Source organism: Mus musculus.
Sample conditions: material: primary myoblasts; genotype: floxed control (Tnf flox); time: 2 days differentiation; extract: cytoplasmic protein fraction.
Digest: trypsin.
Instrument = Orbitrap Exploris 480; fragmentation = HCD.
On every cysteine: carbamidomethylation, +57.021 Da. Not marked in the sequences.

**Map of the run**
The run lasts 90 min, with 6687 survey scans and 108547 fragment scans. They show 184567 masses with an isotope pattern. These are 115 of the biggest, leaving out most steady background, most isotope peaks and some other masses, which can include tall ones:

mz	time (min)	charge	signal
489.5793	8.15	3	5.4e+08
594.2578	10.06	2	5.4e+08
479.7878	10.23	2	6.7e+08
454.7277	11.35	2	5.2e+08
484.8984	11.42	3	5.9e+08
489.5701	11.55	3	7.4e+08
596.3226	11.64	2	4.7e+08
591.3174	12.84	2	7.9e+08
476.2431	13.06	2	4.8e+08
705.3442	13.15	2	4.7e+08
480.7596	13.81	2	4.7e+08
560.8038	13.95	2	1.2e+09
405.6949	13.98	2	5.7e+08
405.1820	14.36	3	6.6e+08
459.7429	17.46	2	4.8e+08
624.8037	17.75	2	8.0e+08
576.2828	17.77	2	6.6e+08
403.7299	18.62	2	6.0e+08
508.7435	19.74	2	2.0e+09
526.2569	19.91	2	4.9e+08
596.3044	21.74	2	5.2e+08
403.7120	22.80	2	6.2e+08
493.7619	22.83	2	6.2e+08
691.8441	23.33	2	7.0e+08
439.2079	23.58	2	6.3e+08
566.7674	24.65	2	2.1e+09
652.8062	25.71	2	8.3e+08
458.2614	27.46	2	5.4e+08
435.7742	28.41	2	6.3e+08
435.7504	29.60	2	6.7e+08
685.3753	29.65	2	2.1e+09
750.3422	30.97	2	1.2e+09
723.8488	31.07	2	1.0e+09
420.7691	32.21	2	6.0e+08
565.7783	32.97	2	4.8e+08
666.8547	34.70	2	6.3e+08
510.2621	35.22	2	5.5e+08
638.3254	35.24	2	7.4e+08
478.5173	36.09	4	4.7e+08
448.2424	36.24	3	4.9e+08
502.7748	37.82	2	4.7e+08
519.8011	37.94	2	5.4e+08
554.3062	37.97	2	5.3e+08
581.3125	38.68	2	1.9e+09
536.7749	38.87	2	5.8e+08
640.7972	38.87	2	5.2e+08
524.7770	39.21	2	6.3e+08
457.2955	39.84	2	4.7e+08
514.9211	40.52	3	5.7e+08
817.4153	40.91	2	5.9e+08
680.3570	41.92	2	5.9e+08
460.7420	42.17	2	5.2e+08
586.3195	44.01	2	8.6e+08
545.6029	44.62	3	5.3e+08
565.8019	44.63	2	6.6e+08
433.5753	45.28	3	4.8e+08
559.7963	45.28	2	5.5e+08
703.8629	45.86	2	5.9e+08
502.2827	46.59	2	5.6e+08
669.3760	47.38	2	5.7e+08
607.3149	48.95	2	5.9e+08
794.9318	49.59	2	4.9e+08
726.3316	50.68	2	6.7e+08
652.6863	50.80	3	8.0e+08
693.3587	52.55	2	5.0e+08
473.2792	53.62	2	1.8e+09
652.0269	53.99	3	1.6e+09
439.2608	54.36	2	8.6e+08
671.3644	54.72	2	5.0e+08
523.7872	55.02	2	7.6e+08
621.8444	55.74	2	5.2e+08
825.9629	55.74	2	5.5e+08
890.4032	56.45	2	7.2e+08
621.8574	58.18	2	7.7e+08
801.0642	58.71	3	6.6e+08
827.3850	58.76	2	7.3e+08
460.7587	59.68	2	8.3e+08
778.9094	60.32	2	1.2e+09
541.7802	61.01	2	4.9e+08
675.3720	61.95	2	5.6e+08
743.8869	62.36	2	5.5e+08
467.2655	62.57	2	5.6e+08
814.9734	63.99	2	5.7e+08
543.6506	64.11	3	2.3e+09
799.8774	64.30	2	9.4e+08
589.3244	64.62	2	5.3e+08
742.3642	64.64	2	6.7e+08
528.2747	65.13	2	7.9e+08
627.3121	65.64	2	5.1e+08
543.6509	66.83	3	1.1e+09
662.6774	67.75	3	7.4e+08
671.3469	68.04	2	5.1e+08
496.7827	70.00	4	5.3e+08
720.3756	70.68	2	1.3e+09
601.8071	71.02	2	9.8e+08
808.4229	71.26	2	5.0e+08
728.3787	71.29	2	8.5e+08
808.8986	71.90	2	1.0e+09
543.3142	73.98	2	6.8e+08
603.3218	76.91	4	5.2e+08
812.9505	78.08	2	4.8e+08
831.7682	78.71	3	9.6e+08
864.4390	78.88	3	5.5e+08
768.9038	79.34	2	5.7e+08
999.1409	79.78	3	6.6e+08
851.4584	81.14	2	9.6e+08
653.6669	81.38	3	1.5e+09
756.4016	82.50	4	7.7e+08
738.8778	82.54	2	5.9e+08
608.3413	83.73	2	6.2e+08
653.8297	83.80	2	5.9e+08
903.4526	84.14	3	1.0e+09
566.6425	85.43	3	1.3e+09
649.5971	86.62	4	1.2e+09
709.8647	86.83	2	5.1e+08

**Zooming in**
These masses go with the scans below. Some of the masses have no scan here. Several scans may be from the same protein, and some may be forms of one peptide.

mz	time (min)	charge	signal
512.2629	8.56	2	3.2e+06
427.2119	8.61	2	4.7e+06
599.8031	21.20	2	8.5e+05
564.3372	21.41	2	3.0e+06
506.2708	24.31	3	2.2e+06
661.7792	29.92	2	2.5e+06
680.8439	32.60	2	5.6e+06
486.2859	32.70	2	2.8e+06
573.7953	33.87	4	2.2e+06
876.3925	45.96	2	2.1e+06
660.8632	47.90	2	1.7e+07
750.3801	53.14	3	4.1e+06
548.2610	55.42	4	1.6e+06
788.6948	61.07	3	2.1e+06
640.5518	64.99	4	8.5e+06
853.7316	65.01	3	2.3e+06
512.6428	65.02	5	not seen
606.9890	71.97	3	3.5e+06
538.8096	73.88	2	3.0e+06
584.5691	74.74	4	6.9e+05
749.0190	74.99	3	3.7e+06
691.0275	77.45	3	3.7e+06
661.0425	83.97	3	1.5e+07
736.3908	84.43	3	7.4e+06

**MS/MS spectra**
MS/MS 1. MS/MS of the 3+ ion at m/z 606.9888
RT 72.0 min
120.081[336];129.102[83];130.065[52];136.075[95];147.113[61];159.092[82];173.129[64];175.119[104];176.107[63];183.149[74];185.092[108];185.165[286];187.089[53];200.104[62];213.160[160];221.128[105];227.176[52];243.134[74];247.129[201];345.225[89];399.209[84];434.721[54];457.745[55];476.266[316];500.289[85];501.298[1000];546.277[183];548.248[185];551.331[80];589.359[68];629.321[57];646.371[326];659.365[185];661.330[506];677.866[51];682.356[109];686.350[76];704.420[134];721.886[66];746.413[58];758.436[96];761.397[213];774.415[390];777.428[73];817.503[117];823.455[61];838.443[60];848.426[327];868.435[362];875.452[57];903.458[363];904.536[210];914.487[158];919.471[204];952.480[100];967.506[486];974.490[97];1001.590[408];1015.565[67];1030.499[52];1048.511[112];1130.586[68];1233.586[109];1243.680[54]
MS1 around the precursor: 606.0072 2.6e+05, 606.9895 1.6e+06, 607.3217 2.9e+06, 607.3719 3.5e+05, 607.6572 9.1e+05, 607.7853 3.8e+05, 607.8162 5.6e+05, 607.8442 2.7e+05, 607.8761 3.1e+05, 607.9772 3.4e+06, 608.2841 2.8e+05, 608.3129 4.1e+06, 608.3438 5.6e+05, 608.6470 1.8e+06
Peptide: FTQAQLDSGLVLFSHR 0.90
From: Chondroitin sulfate proteoglycan 4 (Cspg4, Q8VHY0)
Peak labels: 175.119 (y1), 399.209 (y3), 546.277 (y4), 659.365 (y5), 758.436 (y6), 1015.565 (y9), 1130.586 (y10), 1243.680 (y11), 721.886 (y13^2), 677.866 (y12-NH3^2), 221.128 (a2), 120.081 (imm. F)
Probable second peptide in the scan: RFDEILEASDGIMVAR (3+, m/z 607.98): 345.225 (y3), 476.266 (y4), 548.248 (b4), 646.371 (y6), 661.330 (b5), 761.397 (y7), 774.415 (b6), 848.426 (y8), 903.458 (b7), 919.471 (y9), 974.490 (b8), 1048.511 (y10)

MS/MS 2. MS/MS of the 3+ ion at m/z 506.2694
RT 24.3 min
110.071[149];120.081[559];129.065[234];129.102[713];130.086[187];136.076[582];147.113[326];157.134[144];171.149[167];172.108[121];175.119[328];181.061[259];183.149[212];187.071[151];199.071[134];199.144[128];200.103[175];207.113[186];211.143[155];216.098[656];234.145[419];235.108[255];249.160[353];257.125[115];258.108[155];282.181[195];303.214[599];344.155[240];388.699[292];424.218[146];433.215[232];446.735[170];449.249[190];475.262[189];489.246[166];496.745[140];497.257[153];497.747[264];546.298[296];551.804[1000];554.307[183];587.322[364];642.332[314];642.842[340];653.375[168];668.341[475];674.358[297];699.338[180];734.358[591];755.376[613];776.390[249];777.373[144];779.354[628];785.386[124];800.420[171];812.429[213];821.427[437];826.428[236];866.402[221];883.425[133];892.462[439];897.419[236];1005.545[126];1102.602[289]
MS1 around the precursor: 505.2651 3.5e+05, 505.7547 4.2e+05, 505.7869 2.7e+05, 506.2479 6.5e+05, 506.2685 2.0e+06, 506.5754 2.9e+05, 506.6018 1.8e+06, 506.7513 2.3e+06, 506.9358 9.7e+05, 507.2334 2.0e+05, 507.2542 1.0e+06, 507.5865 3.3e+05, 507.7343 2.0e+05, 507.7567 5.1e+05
Peptide: SQQAPLAFQAGDKR 0.99
From: Chondroitin sulfate proteoglycan 4 (Cspg4, Q8VHY0)
Peak labels: 175.119 (y1), 303.214 (y2), 475.262 (y4), 546.298 (y5), 674.358 (y6), 821.427 (y7), 892.462 (y8), 446.735 (y8^2), 1005.545 (y9), 1102.602 (y10), 551.804 (y10^2), 587.322 (y11^2), 216.098 (b2), 344.155 (b3), 642.842 (y12-NH3^2), 199.071 (b2-NH3), 257.125 (internal QAG), 282.181 (internal APL), 120.081 (imm. F)

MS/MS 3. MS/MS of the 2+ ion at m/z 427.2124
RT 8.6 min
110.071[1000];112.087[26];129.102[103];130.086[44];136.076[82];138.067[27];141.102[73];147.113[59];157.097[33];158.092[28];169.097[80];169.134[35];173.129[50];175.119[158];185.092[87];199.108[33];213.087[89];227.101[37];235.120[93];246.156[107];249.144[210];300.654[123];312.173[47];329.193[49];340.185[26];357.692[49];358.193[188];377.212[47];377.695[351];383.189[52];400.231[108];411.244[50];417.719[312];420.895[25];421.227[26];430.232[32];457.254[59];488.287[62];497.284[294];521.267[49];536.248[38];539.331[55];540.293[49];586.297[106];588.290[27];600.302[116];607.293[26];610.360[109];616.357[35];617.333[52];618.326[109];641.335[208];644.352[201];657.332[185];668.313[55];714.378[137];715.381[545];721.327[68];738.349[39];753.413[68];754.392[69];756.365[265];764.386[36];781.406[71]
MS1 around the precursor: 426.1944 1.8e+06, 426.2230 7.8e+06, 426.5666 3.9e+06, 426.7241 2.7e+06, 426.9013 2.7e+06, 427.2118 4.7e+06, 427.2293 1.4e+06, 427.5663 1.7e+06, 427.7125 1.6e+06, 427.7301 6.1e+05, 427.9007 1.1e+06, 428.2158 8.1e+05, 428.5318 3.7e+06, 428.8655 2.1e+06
Peptide: PDTEVHR 0.99
From: Chondroitin sulfate proteoglycan 4 (Cspg4, Q8VHY0)
Peak labels: 175.119 (y1), 312.173 (y2), 411.244 (y3), 540.293 (y4), 641.335 (y5), 756.365 (y6), 213.087 (b2), 158.092 (y1-NH3), 738.349 (y6-H2O), 185.092 (a2), 110.071 (imm. H), 112.087 (imm. R-NH3)

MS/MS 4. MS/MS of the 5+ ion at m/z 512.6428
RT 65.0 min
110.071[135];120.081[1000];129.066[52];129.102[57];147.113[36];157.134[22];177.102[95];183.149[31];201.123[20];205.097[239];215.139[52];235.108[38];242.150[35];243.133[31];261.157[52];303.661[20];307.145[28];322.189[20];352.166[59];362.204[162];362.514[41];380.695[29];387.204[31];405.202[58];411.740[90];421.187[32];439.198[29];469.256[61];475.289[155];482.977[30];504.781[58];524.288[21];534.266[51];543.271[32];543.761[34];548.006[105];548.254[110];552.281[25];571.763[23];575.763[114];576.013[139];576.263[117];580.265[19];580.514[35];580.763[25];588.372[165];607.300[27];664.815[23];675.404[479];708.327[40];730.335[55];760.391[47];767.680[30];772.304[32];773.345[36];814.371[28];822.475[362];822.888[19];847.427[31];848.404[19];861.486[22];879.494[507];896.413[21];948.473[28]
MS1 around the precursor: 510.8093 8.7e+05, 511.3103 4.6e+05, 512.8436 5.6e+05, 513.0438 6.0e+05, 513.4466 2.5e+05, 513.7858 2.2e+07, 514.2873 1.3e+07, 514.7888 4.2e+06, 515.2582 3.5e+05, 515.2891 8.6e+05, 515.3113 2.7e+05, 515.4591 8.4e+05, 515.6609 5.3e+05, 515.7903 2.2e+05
Peptide: GALEGGFHFDLSDGAHTSPGHFFR 0.99
From: Chondroitin sulfate proteoglycan 4 (Cspg4, Q8VHY0)
Peak labels: 322.189 (y2), 469.256 (y3), 303.661 (y4^2), 760.391 (y6), 380.695 (y6^2), 847.427 (y7), 948.473 (y8), 543.271 (y9^2), 362.514 (y9^3), 607.300 (y11^2), 405.202 (y11^3), 664.815 (y12^2), 708.327 (y13^2), 730.335 (y20^3), 773.345 (y21^3), 129.066 (b2), 242.150 (b3), 534.266 (y9-H2O^2), 110.071 (imm. H), 120.081 (imm. F)

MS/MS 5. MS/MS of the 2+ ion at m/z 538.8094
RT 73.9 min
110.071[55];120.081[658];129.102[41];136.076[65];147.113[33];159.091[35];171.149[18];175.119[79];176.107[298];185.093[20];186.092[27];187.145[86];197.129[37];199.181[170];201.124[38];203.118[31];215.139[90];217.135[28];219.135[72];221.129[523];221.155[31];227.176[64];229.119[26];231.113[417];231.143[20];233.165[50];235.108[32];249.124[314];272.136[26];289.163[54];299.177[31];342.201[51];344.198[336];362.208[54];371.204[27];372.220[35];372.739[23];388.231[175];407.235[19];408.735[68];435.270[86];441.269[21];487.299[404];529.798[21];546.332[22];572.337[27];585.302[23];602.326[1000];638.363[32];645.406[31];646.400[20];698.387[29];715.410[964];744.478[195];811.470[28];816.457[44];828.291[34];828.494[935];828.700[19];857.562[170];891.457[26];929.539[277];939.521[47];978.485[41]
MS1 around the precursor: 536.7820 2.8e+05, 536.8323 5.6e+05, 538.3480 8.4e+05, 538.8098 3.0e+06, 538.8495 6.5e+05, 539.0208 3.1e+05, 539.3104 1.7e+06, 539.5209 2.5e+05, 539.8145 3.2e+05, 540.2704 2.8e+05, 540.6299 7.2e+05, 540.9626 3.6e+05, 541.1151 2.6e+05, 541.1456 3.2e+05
Peptide: FTLLDVVNR 0.99
From: Chondroitin sulfate proteoglycan 4 (Cspg4, Q8VHY0)
Peak labels: 175.119 (y1), 289.163 (y2), 388.231 (y3), 487.299 (y4), 602.326 (y5), 715.410 (y6), 828.494 (y7), 929.539 (y8), 249.124 (b2), 362.208 (b3), 272.136 (y2-NH3), 371.204 (y3-NH3), 585.302 (y5-NH3), 698.387 (y6-NH3), 811.470 (y7-NH3), 231.113 (b2-H2O), 344.198 (b3-H2O), 221.129 (a2), 529.798 (precursor-H2O^2), 187.145 (internal TL-CO), 197.129 (internal TL-H2O), 199.181 (internal LL-CO), 201.124 (internal LD-CO), 215.139 (internal TL), 227.176 (internal LL), 229.119 (internal LD), 342.201 (internal LLD), 441.269 (internal LLDV), 120.081 (imm. F)

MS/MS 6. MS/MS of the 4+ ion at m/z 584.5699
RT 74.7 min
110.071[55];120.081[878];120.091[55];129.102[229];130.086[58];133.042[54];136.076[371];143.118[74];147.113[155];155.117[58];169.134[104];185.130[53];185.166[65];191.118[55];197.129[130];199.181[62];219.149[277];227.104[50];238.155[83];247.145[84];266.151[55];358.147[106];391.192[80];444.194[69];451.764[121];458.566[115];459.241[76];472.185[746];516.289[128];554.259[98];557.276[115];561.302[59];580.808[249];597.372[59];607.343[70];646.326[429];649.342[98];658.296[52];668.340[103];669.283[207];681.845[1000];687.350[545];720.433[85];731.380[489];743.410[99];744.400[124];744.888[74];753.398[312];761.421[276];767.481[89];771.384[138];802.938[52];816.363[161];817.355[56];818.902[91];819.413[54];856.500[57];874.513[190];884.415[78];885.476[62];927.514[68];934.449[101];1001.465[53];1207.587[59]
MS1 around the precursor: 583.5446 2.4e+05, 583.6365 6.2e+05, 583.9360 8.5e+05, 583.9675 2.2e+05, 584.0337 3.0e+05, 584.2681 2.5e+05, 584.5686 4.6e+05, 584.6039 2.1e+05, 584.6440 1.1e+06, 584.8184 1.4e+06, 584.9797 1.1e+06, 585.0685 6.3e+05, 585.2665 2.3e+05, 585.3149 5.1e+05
Peptide: KDLLFGSIVAMEEPTRPIYR 0.90
From: Chondroitin sulfate proteoglycan 4 (Cspg4, Q8VHY0)
Peak labels: 451.764 (y7^2), 516.289 (y8^2), 580.808 (y9^2), 646.326 (y10^2), 681.845 (y11^2), 731.380 (y12^2), 761.421 (b7), 874.513 (b8), 266.151 (y4-NH3^2), 227.104 (b2-NH3), 743.410 (b7-H2O), 744.400 (b7-NH3), 856.500 (b8-H2O), 120.081 (imm. F), 136.076 (imm. Y)

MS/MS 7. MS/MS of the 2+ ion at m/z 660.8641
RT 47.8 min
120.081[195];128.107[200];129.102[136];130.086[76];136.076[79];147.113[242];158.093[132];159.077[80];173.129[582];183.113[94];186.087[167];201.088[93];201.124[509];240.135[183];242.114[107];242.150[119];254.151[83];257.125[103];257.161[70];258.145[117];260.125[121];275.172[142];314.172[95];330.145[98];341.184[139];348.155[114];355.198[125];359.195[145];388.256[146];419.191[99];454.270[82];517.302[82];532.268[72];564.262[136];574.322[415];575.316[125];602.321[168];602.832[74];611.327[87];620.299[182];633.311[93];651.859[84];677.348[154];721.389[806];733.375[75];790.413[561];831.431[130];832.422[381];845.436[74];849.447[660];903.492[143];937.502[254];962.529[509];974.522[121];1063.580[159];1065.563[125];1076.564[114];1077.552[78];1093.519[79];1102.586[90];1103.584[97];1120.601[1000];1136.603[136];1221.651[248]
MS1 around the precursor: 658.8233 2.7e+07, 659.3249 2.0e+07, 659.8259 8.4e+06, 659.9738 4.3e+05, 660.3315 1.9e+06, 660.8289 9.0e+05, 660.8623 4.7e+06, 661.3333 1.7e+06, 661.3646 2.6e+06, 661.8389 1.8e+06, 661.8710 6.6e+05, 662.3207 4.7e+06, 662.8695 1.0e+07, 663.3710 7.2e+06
Peptide: VTGTLQFGELQK 0.99
From: Chondroitin sulfate proteoglycan 4 (Cspg4, Q8VHY0)
Peak labels: 147.113 (y1), 275.172 (y2), 388.256 (y3), 517.302 (y4), 574.322 (y5), 721.389 (y6), 849.447 (y7), 962.529 (y8), 1063.580 (y9), 1120.601 (y10), 1221.651 (y11), 611.327 (y11^2), 201.124 (b2), 258.145 (b3), 359.195 (b4), 129.102 (y1-H2O), 130.086 (y1-NH3), 257.161 (y2-H2O), 831.431 (y7-H2O), 832.422 (y7-NH3), 1102.586 (y10-H2O), 1103.584 (y10-NH3), 602.321 (y11-H2O^2), 183.113 (b2-H2O), 240.135 (b3-H2O), 341.184 (b4-H2O), 454.270 (b5-H2O), 173.129 (a2), 651.859 (precursor-H2O^2), 159.077 (internal TG), 242.114 (internal TGT-H2O), 242.150 (internal LQ), 260.125 (internal TGT), 120.081 (imm. F)
Probable second peptide in the scan: NAAQFLLSTNDK (2+, m/z 661.35): 186.087 (b2), 257.125 (b3), 564.262 (y5), 677.348 (y6), 937.502 (y8), 1065.563 (y9), 1136.603 (y10)

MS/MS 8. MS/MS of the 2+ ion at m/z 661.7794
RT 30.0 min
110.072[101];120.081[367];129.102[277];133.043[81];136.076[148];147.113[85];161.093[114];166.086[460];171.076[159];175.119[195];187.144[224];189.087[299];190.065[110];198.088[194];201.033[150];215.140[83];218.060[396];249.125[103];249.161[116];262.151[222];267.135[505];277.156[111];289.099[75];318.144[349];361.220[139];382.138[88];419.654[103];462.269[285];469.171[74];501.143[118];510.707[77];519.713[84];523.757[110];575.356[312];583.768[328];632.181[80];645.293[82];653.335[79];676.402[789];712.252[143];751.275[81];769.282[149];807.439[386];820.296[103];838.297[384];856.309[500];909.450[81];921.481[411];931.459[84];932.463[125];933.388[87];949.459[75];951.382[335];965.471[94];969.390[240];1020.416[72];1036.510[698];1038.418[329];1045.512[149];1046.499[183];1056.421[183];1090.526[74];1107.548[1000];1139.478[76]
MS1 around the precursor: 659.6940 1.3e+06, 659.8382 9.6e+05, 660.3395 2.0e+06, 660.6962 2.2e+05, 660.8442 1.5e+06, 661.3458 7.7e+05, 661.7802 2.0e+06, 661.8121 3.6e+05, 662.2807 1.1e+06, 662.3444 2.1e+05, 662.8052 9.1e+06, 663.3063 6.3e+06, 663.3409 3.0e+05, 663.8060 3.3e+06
Peptide: EDHSQDGSLSTF 0.99
From: Chondroitin sulfate proteoglycan 4 (Cspg4, Q8VHY0)
Peak labels: 166.086 (y1), 267.135 (y2), 382.138 (b3), 469.171 (b4), 712.252 (b6), 769.282 (b7), 856.309 (b8), 969.390 (b9), 1056.421 (b10), 249.125 (y2-H2O), 751.275 (b7-H2O), 838.297 (b8-H2O), 419.654 (b8-H2O^2), 951.382 (b9-H2O), 1038.418 (b10-H2O), 519.713 (b10-H2O^2), 1139.478 (b11-H2O), 110.072 (imm. H), 120.081 (imm. F)

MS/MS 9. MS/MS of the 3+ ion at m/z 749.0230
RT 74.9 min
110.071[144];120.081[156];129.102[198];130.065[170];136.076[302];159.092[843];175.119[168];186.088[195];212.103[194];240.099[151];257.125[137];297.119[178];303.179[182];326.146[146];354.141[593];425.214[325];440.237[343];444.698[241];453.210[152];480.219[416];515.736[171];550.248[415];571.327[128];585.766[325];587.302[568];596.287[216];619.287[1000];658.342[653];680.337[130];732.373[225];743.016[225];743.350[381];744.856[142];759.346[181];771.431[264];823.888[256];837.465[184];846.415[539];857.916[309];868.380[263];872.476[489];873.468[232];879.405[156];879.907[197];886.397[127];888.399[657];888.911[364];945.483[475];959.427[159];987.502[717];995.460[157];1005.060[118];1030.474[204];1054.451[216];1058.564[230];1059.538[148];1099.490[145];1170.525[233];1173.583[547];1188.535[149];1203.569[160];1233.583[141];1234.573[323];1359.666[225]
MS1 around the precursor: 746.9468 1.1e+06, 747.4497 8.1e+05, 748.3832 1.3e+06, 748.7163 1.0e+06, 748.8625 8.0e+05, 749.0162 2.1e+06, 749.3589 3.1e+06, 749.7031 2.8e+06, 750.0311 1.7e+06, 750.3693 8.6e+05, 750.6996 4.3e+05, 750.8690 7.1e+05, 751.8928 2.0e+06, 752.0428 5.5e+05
Peptide: QGAGGVEGTEWWDTLAFHQR 0.99
From: Chondroitin sulfate proteoglycan 4 (Cspg4, Q8VHY0)
Peak labels: 175.119 (y1), 303.179 (y2), 440.237 (y3), 587.302 (y4), 658.342 (y5), 771.431 (y6), 872.476 (y7), 987.502 (y8), 1173.583 (y9), 1359.666 (y10), 680.337 (y10^2), 744.856 (y11^2), 823.888 (y13^2), 888.399 (y14^2), 1030.474 (y18^2), 186.088 (b2), 257.125 (b3), 886.397 (b10), 879.405 (y14-H2O^2), 879.907 (y14-NH3^2), 240.099 (b3-NH3), 297.119 (b4-NH3), 354.141 (b5-NH3), 453.210 (b6-NH3), 868.380 (b10-H2O), 1054.451 (b11-H2O), 743.016 (precursor-H2O^3), 743.350 (precursor-NH3^3), 110.071 (imm. H), 120.081 (imm. F), 159.092 (imm. W)

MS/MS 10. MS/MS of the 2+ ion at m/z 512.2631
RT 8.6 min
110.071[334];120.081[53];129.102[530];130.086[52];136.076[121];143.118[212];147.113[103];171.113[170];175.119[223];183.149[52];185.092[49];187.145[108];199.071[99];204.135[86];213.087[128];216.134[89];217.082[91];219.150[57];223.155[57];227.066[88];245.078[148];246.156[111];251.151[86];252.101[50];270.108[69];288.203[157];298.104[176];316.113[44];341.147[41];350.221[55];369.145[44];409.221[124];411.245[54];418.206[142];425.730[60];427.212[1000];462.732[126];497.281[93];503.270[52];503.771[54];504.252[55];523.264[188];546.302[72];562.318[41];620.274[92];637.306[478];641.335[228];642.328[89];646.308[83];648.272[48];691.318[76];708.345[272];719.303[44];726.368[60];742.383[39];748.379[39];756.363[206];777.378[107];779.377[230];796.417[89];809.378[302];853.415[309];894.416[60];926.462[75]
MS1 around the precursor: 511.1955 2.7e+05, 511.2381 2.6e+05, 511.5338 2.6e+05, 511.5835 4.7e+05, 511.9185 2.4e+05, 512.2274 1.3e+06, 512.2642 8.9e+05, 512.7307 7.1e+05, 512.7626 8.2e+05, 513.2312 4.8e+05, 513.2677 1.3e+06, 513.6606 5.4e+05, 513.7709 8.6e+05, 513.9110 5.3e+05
Relative to scan 3, the neutral mass is about 170.10 Da heavier. Recurring here: that scan's y1, y3, y5 and y6.
Peptide: VAPDTEVHR 0.99
From: Chondroitin sulfate proteoglycan 4 (Cspg4, Q8VHY0)
Peak labels: 175.119 (y1), 411.245 (y3), 641.335 (y5), 756.363 (y6), 853.415 (y7), 427.212 (y7^2), 462.732 (y8^2), 171.113 (b2), 523.264 (y4-NH3), 418.206 (y7-H2O^2), 143.118 (a2), 110.071 (imm. H)
Probable second peptide in the scan: EDAANNYAR (2+, m/z 512.23): 245.078 (b2), 246.156 (y2), 316.113 (b3), 409.221 (y3), 637.306 (y5), 708.345 (y6), 779.377 (y7)

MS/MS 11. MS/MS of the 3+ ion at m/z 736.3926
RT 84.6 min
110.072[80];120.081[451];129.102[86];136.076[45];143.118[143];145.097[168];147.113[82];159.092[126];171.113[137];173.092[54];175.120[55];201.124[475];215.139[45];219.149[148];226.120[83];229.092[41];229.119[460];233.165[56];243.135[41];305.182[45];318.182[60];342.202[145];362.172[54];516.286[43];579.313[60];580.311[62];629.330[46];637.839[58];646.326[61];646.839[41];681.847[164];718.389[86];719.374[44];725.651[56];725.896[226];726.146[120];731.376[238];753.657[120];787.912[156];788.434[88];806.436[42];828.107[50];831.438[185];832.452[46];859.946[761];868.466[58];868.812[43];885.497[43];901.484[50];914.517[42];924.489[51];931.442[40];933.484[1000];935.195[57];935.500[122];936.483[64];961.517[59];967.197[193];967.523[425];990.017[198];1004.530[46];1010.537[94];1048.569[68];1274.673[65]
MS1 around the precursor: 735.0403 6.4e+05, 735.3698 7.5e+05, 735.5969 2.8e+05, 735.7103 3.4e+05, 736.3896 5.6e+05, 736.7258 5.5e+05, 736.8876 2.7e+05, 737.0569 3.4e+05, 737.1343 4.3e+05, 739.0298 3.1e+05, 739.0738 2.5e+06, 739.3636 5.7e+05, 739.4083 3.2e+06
Relative to scan 6, this peptide measures about 128.09 Da lighter. Shared peaks include that scan's y8^2, y10^2, y11^2 and y12^2.
Peptide: DLLFGSIVAMEEPTRPIYR 0.99
From: Chondroitin sulfate proteoglycan 4 (Cspg4, Q8VHY0)
Peak labels: 175.120 (y1), 516.286 (y8^2), 646.326 (y10^2), 681.847 (y11^2), 731.376 (y12^2), 787.912 (y13^2), 831.438 (y14^2), 859.946 (y15^2), 933.484 (y16^2), 990.017 (y17^2), 229.119 (b2), 342.202 (b3), 935.500 (b17^2), 788.434 (y6-NH3), 885.497 (y7-NH3), 924.489 (y16-H2O^2), 201.124 (a2), 143.118 (internal VA-CO), 171.113 (internal VA), 318.182 (internal LFG), 120.081 (imm. F), 136.076 (imm. Y)

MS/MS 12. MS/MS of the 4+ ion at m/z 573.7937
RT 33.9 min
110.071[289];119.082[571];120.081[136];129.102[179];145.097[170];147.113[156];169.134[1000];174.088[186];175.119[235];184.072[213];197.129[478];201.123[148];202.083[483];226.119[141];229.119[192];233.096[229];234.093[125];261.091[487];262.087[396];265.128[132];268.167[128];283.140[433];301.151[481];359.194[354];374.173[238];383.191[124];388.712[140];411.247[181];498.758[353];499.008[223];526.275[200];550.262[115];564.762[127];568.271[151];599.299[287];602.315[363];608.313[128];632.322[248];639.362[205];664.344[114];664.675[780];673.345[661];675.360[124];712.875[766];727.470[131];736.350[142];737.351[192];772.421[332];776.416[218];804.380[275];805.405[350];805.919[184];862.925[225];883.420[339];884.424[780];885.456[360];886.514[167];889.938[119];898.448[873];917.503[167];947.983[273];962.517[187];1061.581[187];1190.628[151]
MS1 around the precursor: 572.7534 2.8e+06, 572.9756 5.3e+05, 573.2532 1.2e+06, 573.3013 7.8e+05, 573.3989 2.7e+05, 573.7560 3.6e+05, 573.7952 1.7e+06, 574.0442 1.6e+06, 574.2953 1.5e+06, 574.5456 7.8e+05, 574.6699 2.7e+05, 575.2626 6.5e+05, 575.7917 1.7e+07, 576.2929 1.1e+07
Peptide: NSVPVADGQPHEVSVHIDVHR 0.99
From: Chondroitin sulfate proteoglycan 4 (Cspg4, Q8VHY0)
Peak labels: 175.119 (y1), 411.247 (y3), 526.275 (y4), 639.362 (y5), 776.416 (y6), 388.712 (y6^2), 962.517 (y8), 1061.581 (y9), 1190.628 (y10), 664.344 (y11^2), 712.875 (y12^2), 805.405 (y14^2), 862.925 (y15^2), 898.448 (y16^2), 599.299 (y16^3), 947.983 (y17^2), 632.322 (y17^3), 664.675 (y18^3), 498.758 (y18^4), 202.083 (b2), 301.151 (b3), 889.938 (y16-NH3^2), 184.072 (b2-H2O), 283.140 (b3-H2O), 174.088 (a2), 169.134 (internal VP-CO), 197.129 (internal VP), 201.123 (internal EV-CO), 226.119 (internal QP), 229.119 (internal EV), 268.167 (internal PVA), 383.191 (internal PVAD), 550.262 (internal PHEVS), 568.271 (internal PVADGQ), 110.071 (imm. H), 499.008 (y18^4 isotope)

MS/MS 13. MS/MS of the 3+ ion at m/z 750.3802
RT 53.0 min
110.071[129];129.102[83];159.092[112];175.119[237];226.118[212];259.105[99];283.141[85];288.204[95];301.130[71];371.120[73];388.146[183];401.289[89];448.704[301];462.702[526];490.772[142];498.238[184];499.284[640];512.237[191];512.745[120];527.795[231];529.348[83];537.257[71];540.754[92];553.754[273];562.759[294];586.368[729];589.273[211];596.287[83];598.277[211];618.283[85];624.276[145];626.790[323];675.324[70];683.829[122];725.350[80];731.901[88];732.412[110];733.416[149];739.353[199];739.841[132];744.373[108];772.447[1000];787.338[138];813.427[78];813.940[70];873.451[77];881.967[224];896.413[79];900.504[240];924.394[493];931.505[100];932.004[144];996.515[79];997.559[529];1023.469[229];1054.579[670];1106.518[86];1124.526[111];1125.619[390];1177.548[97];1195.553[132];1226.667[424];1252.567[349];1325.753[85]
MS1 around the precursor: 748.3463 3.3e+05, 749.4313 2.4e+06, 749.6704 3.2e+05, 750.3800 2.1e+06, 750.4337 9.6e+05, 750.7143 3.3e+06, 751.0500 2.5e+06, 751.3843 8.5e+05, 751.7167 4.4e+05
Peptide: SGNEVHYHVTAGPQWGQLLR 0.99
From: Chondroitin sulfate proteoglycan 4 (Cspg4, Q8VHY0)
Peak labels: 175.119 (y1), 288.204 (y2), 401.289 (y3), 529.348 (y4), 586.368 (y5), 772.447 (y6), 900.504 (y7), 997.559 (y8), 499.284 (y8^2), 1054.579 (y9), 527.795 (y9^2), 1125.619 (y10), 1226.667 (y11), 1325.753 (y12), 731.901 (y13^2), 813.427 (y14^2), 881.967 (y15^2), 931.505 (y16^2), 259.105 (b3), 388.146 (b4), 624.276 (b6), 787.338 (b7), 924.394 (b8), 462.702 (b8^2), 1023.469 (b9), 512.237 (b9^2), 1124.526 (b10), 562.759 (b10^2), 1195.553 (b11), 598.277 (b11^2), 1252.567 (b12), 626.790 (b12^2), 675.324 (b13^2), 739.353 (b14^2), 490.772 (y8-NH3^2), 873.451 (y15-NH3^2), 371.120 (b4-NH3), 1106.518 (b10-H2O), 553.754 (b10-H2O^2), 1177.548 (b11-H2O), 589.273 (b11-H2O^2), 618.283 (b12-NH3^2), 744.373 (precursor-H2O^3), 226.118 (internal PQ), 283.141 (internal GPQ), 301.130 (internal HY), 537.257 (internal VHYH), 110.071 (imm. H), 159.092 (imm. W), 932.004 (y16^2 isotope)

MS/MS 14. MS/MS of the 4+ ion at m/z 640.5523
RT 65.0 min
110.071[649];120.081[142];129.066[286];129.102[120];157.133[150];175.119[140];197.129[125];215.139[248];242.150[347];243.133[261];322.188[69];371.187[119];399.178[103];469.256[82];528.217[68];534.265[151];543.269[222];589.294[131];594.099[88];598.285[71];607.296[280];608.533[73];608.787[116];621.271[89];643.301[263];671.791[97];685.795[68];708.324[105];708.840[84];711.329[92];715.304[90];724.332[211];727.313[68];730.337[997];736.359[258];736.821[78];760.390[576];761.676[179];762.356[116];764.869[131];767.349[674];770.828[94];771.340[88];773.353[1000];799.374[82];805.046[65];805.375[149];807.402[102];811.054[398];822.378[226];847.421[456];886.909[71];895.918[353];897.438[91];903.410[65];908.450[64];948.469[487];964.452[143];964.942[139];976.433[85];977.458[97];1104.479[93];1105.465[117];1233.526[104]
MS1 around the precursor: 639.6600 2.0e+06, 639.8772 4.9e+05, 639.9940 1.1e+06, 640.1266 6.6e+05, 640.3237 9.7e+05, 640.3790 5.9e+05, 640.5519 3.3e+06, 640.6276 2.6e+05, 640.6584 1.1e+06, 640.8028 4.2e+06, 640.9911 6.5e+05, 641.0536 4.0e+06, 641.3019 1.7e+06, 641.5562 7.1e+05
The same neutral mass as scan 4, in a different charge state and at about the same time. The peaks in common include that scan's y6, y7, y8, y9^2, y11^2, y13^2, y20^3 and y21^3.
Peptide: GALEGGFHFDLSDGAHTSPGHFFR 0.99
From: Chondroitin sulfate proteoglycan 4 (Cspg4, Q8VHY0)
Peak labels: 175.119 (y1), 322.188 (y2), 469.256 (y3), 760.390 (y6), 847.421 (y7), 948.469 (y8), 543.269 (y9^2), 607.296 (y11^2), 708.324 (y13^2), 764.869 (y14^2), 822.378 (y15^2), 895.918 (y16^2), 964.452 (y17^2), 643.301 (y17^3), 711.329 (y19^3), 730.337 (y20^3), 773.353 (y21^3), 811.054 (y22^3), 608.533 (y22^4), 129.066 (b2), 242.150 (b3), 589.294 (y4-NH3), 534.265 (y9-H2O^2), 598.285 (y11-H2O^2), 886.909 (y16-H2O^2), 215.139 (internal LE-CO), 243.133 (internal LE), 399.178 (internal GGFH), 110.071 (imm. H), 120.081 (imm. F), 608.787 (y22^4 isotope)

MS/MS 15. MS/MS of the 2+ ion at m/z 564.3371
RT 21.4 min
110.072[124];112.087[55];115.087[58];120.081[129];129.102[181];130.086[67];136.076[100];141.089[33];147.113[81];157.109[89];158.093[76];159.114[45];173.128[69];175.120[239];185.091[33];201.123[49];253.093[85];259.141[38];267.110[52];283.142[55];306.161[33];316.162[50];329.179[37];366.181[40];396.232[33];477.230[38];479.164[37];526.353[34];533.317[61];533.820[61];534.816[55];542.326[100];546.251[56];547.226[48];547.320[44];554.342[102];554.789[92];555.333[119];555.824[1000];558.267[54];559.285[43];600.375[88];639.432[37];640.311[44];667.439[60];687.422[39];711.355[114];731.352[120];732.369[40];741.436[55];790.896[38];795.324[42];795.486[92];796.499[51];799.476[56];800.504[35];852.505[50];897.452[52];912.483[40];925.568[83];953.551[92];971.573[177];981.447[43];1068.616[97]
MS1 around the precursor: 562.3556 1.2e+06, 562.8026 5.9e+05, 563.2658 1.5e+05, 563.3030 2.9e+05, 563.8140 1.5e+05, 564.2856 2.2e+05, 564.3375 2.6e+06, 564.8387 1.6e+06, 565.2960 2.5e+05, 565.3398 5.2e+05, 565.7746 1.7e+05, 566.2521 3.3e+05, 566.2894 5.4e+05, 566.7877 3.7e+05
Peptide: RGNLLLQGTR 0.99
From: Chondroitin sulfate proteoglycan 4 (Cspg4, Q8VHY0)
Peak labels: 175.120 (y1), 687.422 (y6), 800.504 (y7), 971.573 (y9), 554.342 (b5), 795.486 (b7), 852.505 (b8), 953.551 (b9), 157.109 (y1-H2O), 158.093 (y1-NH3), 259.141 (y2-NH3), 316.162 (y3-NH3), 925.568 (a9), 555.333 (precursor-H2O^2), 555.824 (precursor-NH3^2), 112.087 (imm. R-NH3)

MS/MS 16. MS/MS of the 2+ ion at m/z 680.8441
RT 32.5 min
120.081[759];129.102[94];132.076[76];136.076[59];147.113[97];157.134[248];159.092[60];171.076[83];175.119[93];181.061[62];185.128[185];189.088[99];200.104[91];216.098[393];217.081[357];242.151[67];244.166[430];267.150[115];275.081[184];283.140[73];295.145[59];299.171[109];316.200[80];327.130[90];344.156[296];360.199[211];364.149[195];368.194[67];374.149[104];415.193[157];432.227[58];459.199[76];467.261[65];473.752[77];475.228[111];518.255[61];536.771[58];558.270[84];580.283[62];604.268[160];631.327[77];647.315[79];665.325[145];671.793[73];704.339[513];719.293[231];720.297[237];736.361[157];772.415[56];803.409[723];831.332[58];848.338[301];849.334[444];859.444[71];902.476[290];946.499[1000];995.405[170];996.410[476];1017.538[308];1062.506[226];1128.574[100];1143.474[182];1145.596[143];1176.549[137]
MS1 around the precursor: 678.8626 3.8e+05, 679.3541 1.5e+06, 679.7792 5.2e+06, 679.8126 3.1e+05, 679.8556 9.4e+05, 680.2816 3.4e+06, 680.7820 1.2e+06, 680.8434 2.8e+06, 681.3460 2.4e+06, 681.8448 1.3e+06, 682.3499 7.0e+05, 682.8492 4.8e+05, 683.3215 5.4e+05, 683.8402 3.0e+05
Against scan 2, this peptide measures about 156.11 Da lighter. Shared peaks include that scan's b2 and b3. Moved by the same mass, divided by the ion's charge: scan 2's y6 to 518.255 (y5 here), y7 to 665.325 (y6 here), y8 to 736.361 (y7 here), y10 to 946.499 (y9 here), y10^2 to 473.752 (y9^2 here).
Peptide: SQQAPLAFQAGDK 0.90
From: Chondroitin sulfate proteoglycan 4 (Cspg4, Q8VHY0)
Peak labels: 147.113 (y1), 518.255 (y5), 665.325 (y6), 736.361 (y7), 946.499 (y9), 473.752 (y9^2), 1017.538 (y10), 1145.596 (y11), 216.098 (b2), 344.156 (b3), 415.193 (b4), 129.102 (y1-H2O), 647.315 (y6-H2O), 1128.574 (y11-NH3), 327.130 (b3-NH3), 120.081 (imm. F)

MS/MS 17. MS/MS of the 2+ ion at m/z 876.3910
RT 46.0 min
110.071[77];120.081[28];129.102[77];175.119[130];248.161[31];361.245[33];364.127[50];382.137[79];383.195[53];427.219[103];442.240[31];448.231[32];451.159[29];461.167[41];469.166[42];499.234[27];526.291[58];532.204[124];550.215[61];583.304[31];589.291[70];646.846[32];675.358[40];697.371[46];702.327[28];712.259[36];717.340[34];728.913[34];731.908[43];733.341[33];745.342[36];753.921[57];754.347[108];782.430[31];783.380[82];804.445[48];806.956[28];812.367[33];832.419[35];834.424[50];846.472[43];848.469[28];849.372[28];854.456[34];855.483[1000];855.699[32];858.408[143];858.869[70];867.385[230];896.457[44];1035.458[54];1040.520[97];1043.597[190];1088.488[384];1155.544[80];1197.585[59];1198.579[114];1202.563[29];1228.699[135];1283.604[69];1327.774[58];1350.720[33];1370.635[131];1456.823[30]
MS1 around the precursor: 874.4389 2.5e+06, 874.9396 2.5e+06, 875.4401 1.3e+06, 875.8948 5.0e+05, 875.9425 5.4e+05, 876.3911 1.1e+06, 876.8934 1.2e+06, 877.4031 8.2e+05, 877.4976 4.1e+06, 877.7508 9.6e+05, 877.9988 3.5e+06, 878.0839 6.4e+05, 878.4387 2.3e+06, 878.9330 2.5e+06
Relative to scan 8, this peptide measures about 429.22 Da heavier. Recurring here: scan 8's b3, b4 and b6.
Peptide: EDHSQDGSLSTFSWR 0.90
From: Chondroitin sulfate proteoglycan 4 (Cspg4, Q8VHY0)
Peak labels: 175.119 (y1), 448.231 (y3), 783.380 (y6), 896.457 (y7), 1040.520 (y9), 1155.544 (y10), 1283.604 (y11), 1370.635 (y12), 754.347 (y13^2), 382.137 (b3), 469.166 (b4), 712.259 (b6), 745.342 (y13-H2O^2), 364.127 (b3-H2O), 451.159 (b4-H2O), 867.385 (precursor-H2O^2), 110.071 (imm. H), 120.081 (imm. F)

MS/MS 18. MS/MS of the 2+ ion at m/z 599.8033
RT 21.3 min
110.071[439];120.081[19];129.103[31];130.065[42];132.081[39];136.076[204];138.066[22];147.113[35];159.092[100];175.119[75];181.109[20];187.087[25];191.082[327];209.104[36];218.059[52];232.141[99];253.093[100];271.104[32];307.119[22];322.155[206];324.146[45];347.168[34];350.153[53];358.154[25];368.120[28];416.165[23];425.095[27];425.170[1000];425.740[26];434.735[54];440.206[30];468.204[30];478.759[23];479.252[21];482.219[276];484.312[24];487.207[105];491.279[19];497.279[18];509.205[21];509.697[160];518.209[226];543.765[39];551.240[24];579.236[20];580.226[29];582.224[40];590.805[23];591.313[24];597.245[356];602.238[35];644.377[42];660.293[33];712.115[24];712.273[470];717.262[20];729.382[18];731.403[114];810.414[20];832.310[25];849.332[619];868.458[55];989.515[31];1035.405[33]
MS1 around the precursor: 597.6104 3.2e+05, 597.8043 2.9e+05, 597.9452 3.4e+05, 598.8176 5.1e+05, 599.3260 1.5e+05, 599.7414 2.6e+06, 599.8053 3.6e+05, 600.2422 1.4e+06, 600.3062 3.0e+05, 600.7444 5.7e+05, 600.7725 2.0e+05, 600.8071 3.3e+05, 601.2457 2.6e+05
Peptide: GCLHSAILN[Deamidated]GR 0.70
From: Chondroitin sulfate proteoglycan 4 (Cspg4, Q8VHY0), if the peptide is right
Peak labels: 175.119 (y1), 232.141 (y2), 347.168 (y3), 644.377 (y6), 731.403 (y7), 868.458 (y8), 434.735 (y8^2), 491.279 (y9^2), 218.059 (b2), 468.204 (b4), 440.206 (a4), 590.805 (precursor-H2O^2), 110.071 (imm. H), 591.313 (precursor-H2O^2 isotope)

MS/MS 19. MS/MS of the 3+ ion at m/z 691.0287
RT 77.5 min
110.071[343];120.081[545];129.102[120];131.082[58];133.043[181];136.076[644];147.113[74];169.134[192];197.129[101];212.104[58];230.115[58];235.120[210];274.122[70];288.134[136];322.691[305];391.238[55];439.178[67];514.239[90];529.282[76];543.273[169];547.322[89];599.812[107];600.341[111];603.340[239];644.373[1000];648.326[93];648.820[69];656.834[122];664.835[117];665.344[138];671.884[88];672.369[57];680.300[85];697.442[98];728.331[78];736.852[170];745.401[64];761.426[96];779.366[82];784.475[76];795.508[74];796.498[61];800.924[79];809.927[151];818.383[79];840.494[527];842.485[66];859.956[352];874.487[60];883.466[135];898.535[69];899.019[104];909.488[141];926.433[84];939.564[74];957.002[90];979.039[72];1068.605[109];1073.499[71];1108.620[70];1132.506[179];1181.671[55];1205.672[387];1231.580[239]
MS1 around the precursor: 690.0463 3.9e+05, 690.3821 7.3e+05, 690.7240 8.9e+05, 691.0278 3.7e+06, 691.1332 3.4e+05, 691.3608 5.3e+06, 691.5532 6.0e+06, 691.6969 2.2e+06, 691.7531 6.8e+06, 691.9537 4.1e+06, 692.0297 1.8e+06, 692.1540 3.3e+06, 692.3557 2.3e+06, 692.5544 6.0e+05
Peptide: ASFFGENHLEVPVPSALTR 0.98
From: Chondroitin sulfate proteoglycan 4 (Cspg4, Q8VHY0)
Peak labels: 547.322 (y5), 644.373 (y6), 322.691 (y6^2), 840.494 (y8), 939.564 (y9), 1068.605 (y10), 809.927 (y15^2), 883.466 (y16^2), 957.002 (y17^2), 1132.506 (b10), 1231.580 (b11), 800.924 (y15-H2O^2), 288.134 (b3-H2O), 131.082 (a2), 169.134 (internal VP-CO), 197.129 (internal VP), 110.071 (imm. H), 120.081 (imm. F)

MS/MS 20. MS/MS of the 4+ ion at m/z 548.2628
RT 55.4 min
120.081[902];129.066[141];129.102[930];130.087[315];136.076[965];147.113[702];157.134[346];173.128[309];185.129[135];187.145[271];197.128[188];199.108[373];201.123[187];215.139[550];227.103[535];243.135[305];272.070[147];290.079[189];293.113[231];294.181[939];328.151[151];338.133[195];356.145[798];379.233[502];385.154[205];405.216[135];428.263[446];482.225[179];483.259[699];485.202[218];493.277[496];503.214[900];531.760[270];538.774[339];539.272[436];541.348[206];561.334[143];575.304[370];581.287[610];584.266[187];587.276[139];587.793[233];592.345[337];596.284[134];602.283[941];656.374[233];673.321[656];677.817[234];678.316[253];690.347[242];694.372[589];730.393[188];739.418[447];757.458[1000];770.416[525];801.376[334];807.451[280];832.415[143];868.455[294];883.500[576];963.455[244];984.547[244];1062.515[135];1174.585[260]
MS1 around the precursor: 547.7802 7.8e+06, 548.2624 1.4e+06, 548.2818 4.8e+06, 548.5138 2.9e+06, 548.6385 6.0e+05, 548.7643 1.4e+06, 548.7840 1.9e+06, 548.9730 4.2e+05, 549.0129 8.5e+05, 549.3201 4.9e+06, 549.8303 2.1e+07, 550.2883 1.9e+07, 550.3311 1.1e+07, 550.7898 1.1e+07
Peptide: SLNSASYLYEVMEQPHHGK 0.90
From: Chondroitin sulfate proteoglycan 4 (Cspg4, Q8VHY0)
Peak labels: 147.113 (y1), 575.304 (y5), 832.415 (y7), 963.455 (y8), 482.225 (y8^2), 1062.515 (y9), 531.760 (y9^2), 596.284 (y10^2), 677.817 (y11^2), 201.123 (b2), 129.102 (y1-H2O), 130.087 (y1-NH3), 587.276 (y10-H2O^2), 173.128 (a2), 136.076 (imm. Y), 678.316 (y11^2 isotope)

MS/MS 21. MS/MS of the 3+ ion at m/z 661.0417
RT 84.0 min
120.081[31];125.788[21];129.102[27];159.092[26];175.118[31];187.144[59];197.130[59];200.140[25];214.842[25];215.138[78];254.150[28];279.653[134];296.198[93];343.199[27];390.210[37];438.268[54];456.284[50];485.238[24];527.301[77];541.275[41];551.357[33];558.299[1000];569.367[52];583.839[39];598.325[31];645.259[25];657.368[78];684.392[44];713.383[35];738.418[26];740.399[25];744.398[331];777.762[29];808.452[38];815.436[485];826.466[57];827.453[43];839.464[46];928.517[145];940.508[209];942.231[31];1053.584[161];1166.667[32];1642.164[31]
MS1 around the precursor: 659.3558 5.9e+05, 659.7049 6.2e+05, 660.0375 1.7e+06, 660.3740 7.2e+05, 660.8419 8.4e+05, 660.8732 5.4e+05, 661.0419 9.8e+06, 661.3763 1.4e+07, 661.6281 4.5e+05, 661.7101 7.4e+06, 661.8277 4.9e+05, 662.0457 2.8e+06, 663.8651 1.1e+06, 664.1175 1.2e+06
Peptide: ITVAALDAANLLASVPASQR 0.99
From: Chondroitin sulfate proteoglycan 4 (Cspg4, Q8VHY0)
Peak labels: 175.118 (y1), 390.210 (y3), 558.299 (y5), 279.653 (y5^2), 657.368 (y6), 744.398 (y7), 815.436 (y8), 928.517 (y9), 215.138 (b2), 456.284 (b5), 569.367 (b6), 684.392 (b7), 826.466 (b9), 940.508 (b10), 1053.584 (b11), 1166.667 (b12), 541.275 (y5-NH3), 197.130 (b2-H2O), 296.198 (b3-H2O), 438.268 (b5-H2O), 551.357 (b6-H2O), 808.452 (b9-H2O), 187.144 (a2), 343.199 (internal TVAA)

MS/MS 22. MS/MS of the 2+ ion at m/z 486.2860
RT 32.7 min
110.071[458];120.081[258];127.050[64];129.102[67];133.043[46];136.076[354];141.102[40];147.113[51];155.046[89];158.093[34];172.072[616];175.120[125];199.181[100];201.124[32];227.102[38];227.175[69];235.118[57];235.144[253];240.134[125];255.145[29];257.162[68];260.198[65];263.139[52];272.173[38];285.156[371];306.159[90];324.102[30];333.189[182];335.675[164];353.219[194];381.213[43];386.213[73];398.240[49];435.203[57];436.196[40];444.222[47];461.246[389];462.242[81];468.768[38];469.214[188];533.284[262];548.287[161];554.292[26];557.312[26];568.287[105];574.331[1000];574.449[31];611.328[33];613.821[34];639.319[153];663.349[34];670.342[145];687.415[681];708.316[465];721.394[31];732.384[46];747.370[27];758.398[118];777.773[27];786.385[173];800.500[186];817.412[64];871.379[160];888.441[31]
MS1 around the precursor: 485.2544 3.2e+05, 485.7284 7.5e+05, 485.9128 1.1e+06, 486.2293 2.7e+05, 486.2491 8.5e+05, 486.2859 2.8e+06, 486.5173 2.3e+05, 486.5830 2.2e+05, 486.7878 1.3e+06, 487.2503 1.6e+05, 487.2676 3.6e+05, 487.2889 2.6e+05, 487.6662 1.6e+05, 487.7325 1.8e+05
Compared with scan 15, the neutral mass is about 156.10 Da lighter. Shared peaks include scan 15's y1, y6 and y7. Shifted by that mass: that scan's b5 to 398.240 (b4 here).
Peptide: GNLLLQGTR 0.99
From: Chondroitin sulfate proteoglycan 4 (Cspg4, Q8VHY0)
Peak labels: 175.120 (y1), 333.189 (y3), 461.246 (y4), 574.331 (y5), 687.415 (y6), 800.500 (y7), 172.072 (b2), 285.156 (b3), 398.240 (b4), 158.093 (y1-NH3), 444.222 (y4-NH3), 155.046 (b2-NH3), 381.213 (b4-NH3), 257.162 (a3), 199.181 (internal LL-CO), 227.175 (internal LL)
Probable second peptide in the scan: VYCLEMR (2+, m/z 485.73): 263.139 (b2), 306.159 (y2), 435.203 (y3), 548.287 (y4), 708.316 (y5), 871.379 (y6)

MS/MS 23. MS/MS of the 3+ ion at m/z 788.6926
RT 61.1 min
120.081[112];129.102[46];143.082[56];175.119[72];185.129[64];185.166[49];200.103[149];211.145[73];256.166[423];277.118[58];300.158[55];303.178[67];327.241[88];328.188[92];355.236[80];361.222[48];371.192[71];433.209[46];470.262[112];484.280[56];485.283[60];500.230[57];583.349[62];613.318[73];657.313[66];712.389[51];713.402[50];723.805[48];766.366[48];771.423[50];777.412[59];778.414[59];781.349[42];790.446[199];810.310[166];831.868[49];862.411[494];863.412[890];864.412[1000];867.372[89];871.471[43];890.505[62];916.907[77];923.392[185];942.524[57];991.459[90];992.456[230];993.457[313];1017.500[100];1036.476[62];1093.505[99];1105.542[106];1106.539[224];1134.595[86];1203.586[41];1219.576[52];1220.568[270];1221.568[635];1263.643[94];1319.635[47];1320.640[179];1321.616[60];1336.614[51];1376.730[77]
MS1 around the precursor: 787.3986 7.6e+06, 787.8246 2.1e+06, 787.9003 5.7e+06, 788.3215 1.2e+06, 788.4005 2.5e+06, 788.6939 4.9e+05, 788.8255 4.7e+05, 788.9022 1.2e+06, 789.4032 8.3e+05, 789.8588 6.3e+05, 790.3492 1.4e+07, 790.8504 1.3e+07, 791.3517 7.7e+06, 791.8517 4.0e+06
Peptide: GTDNDSGPEDLVYTIEQPSNGR 0.60; alternatively PYECSQCGKAYSRHSHLQR 0.05
From: Chondroitin sulfate proteoglycan 4 (Cspg4, Q8VHY0), if the peptide is right
Peak labels for the first candidate: 175.119 (y1), 433.209 (y4), 1263.643 (y11), 1376.730 (y12)
Probable second peptide in the scan: AALVDLEPGTMDSVR (2+, m/z 787.40): 143.082 (b2), 256.166 (b3), 355.236 (b4), 361.222 (y3), 470.262 (b5), 583.349 (b6), 712.389 (b7), 862.411 (y8)

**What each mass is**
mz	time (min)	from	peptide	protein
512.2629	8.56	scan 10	VAPDTEVHR	Cspg4
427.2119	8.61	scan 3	PDTEVHR	Cspg4
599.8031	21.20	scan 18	GCLHSAILN[Deamidated]GR (uncertain)	Cspg4, if the peptide is right
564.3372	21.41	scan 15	RGNLLLQGTR	Cspg4
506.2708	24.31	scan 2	SQQAPLAFQAGDKR	Cspg4
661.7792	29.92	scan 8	EDHSQDGSLSTF	Cspg4
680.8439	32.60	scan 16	SQQAPLAFQAGDK	Cspg4
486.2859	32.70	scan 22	GNLLLQGTR	Cspg4
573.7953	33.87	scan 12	NSVPVADGQPHEVSVHIDVHR	Cspg4
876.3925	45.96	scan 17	EDHSQDGSLSTFSWR	Cspg4
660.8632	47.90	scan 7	VTGTLQFGELQK	Cspg4
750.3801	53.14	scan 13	SGNEVHYHVTAGPQWGQLLR	Cspg4
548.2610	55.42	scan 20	SLNSASYLYEVMEQPHHGK	Cspg4
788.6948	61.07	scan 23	GTDNDSGPEDLVYTIEQPSNGR (uncertain)	Cspg4, if the peptide is right
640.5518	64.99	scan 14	GALEGGFHFDLSDGAHTSPGHFFR	Cspg4
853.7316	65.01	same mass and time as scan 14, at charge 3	GALEGGFHFDLSDGAHTSPGHFFR	Cspg4
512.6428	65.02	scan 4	GALEGGFHFDLSDGAHTSPGHFFR	Cspg4
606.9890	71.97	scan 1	FTQAQLDSGLVLFSHR	Cspg4
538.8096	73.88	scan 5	FTLLDVVNR	Cspg4
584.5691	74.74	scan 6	KDLLFGSIVAMEEPTRPIYR	Cspg4
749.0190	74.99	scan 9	QGAGGVEGTEWWDTLAFHQR	Cspg4
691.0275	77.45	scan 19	ASFFGENHLEVPVPSALTR	Cspg4
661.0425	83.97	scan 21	ITVAALDAANLLASVPASQR	Cspg4
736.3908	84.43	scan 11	DLLFGSIVAMEEPTRPIYR	Cspg4

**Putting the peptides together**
- Scans 1, 2, 3, 4, 5, 6, 7, 8, 9, 10, 11, 12, 13, 14, 15, 16, 17, 19, 20, 21 and 22: 20 peptides of Chondroitin sulfate proteoglycan 4 (Cspg4, Q8VHY0). These scans cover residues 30-48, 235-248, 276-296, 495-503, 704-735, 836-845, 931-949, 1066-1085, 1165-1184, 1414-1428, 1530-1578 and 1728-1747 of its 2327 residues. Scans 18 and 23 may belong here too.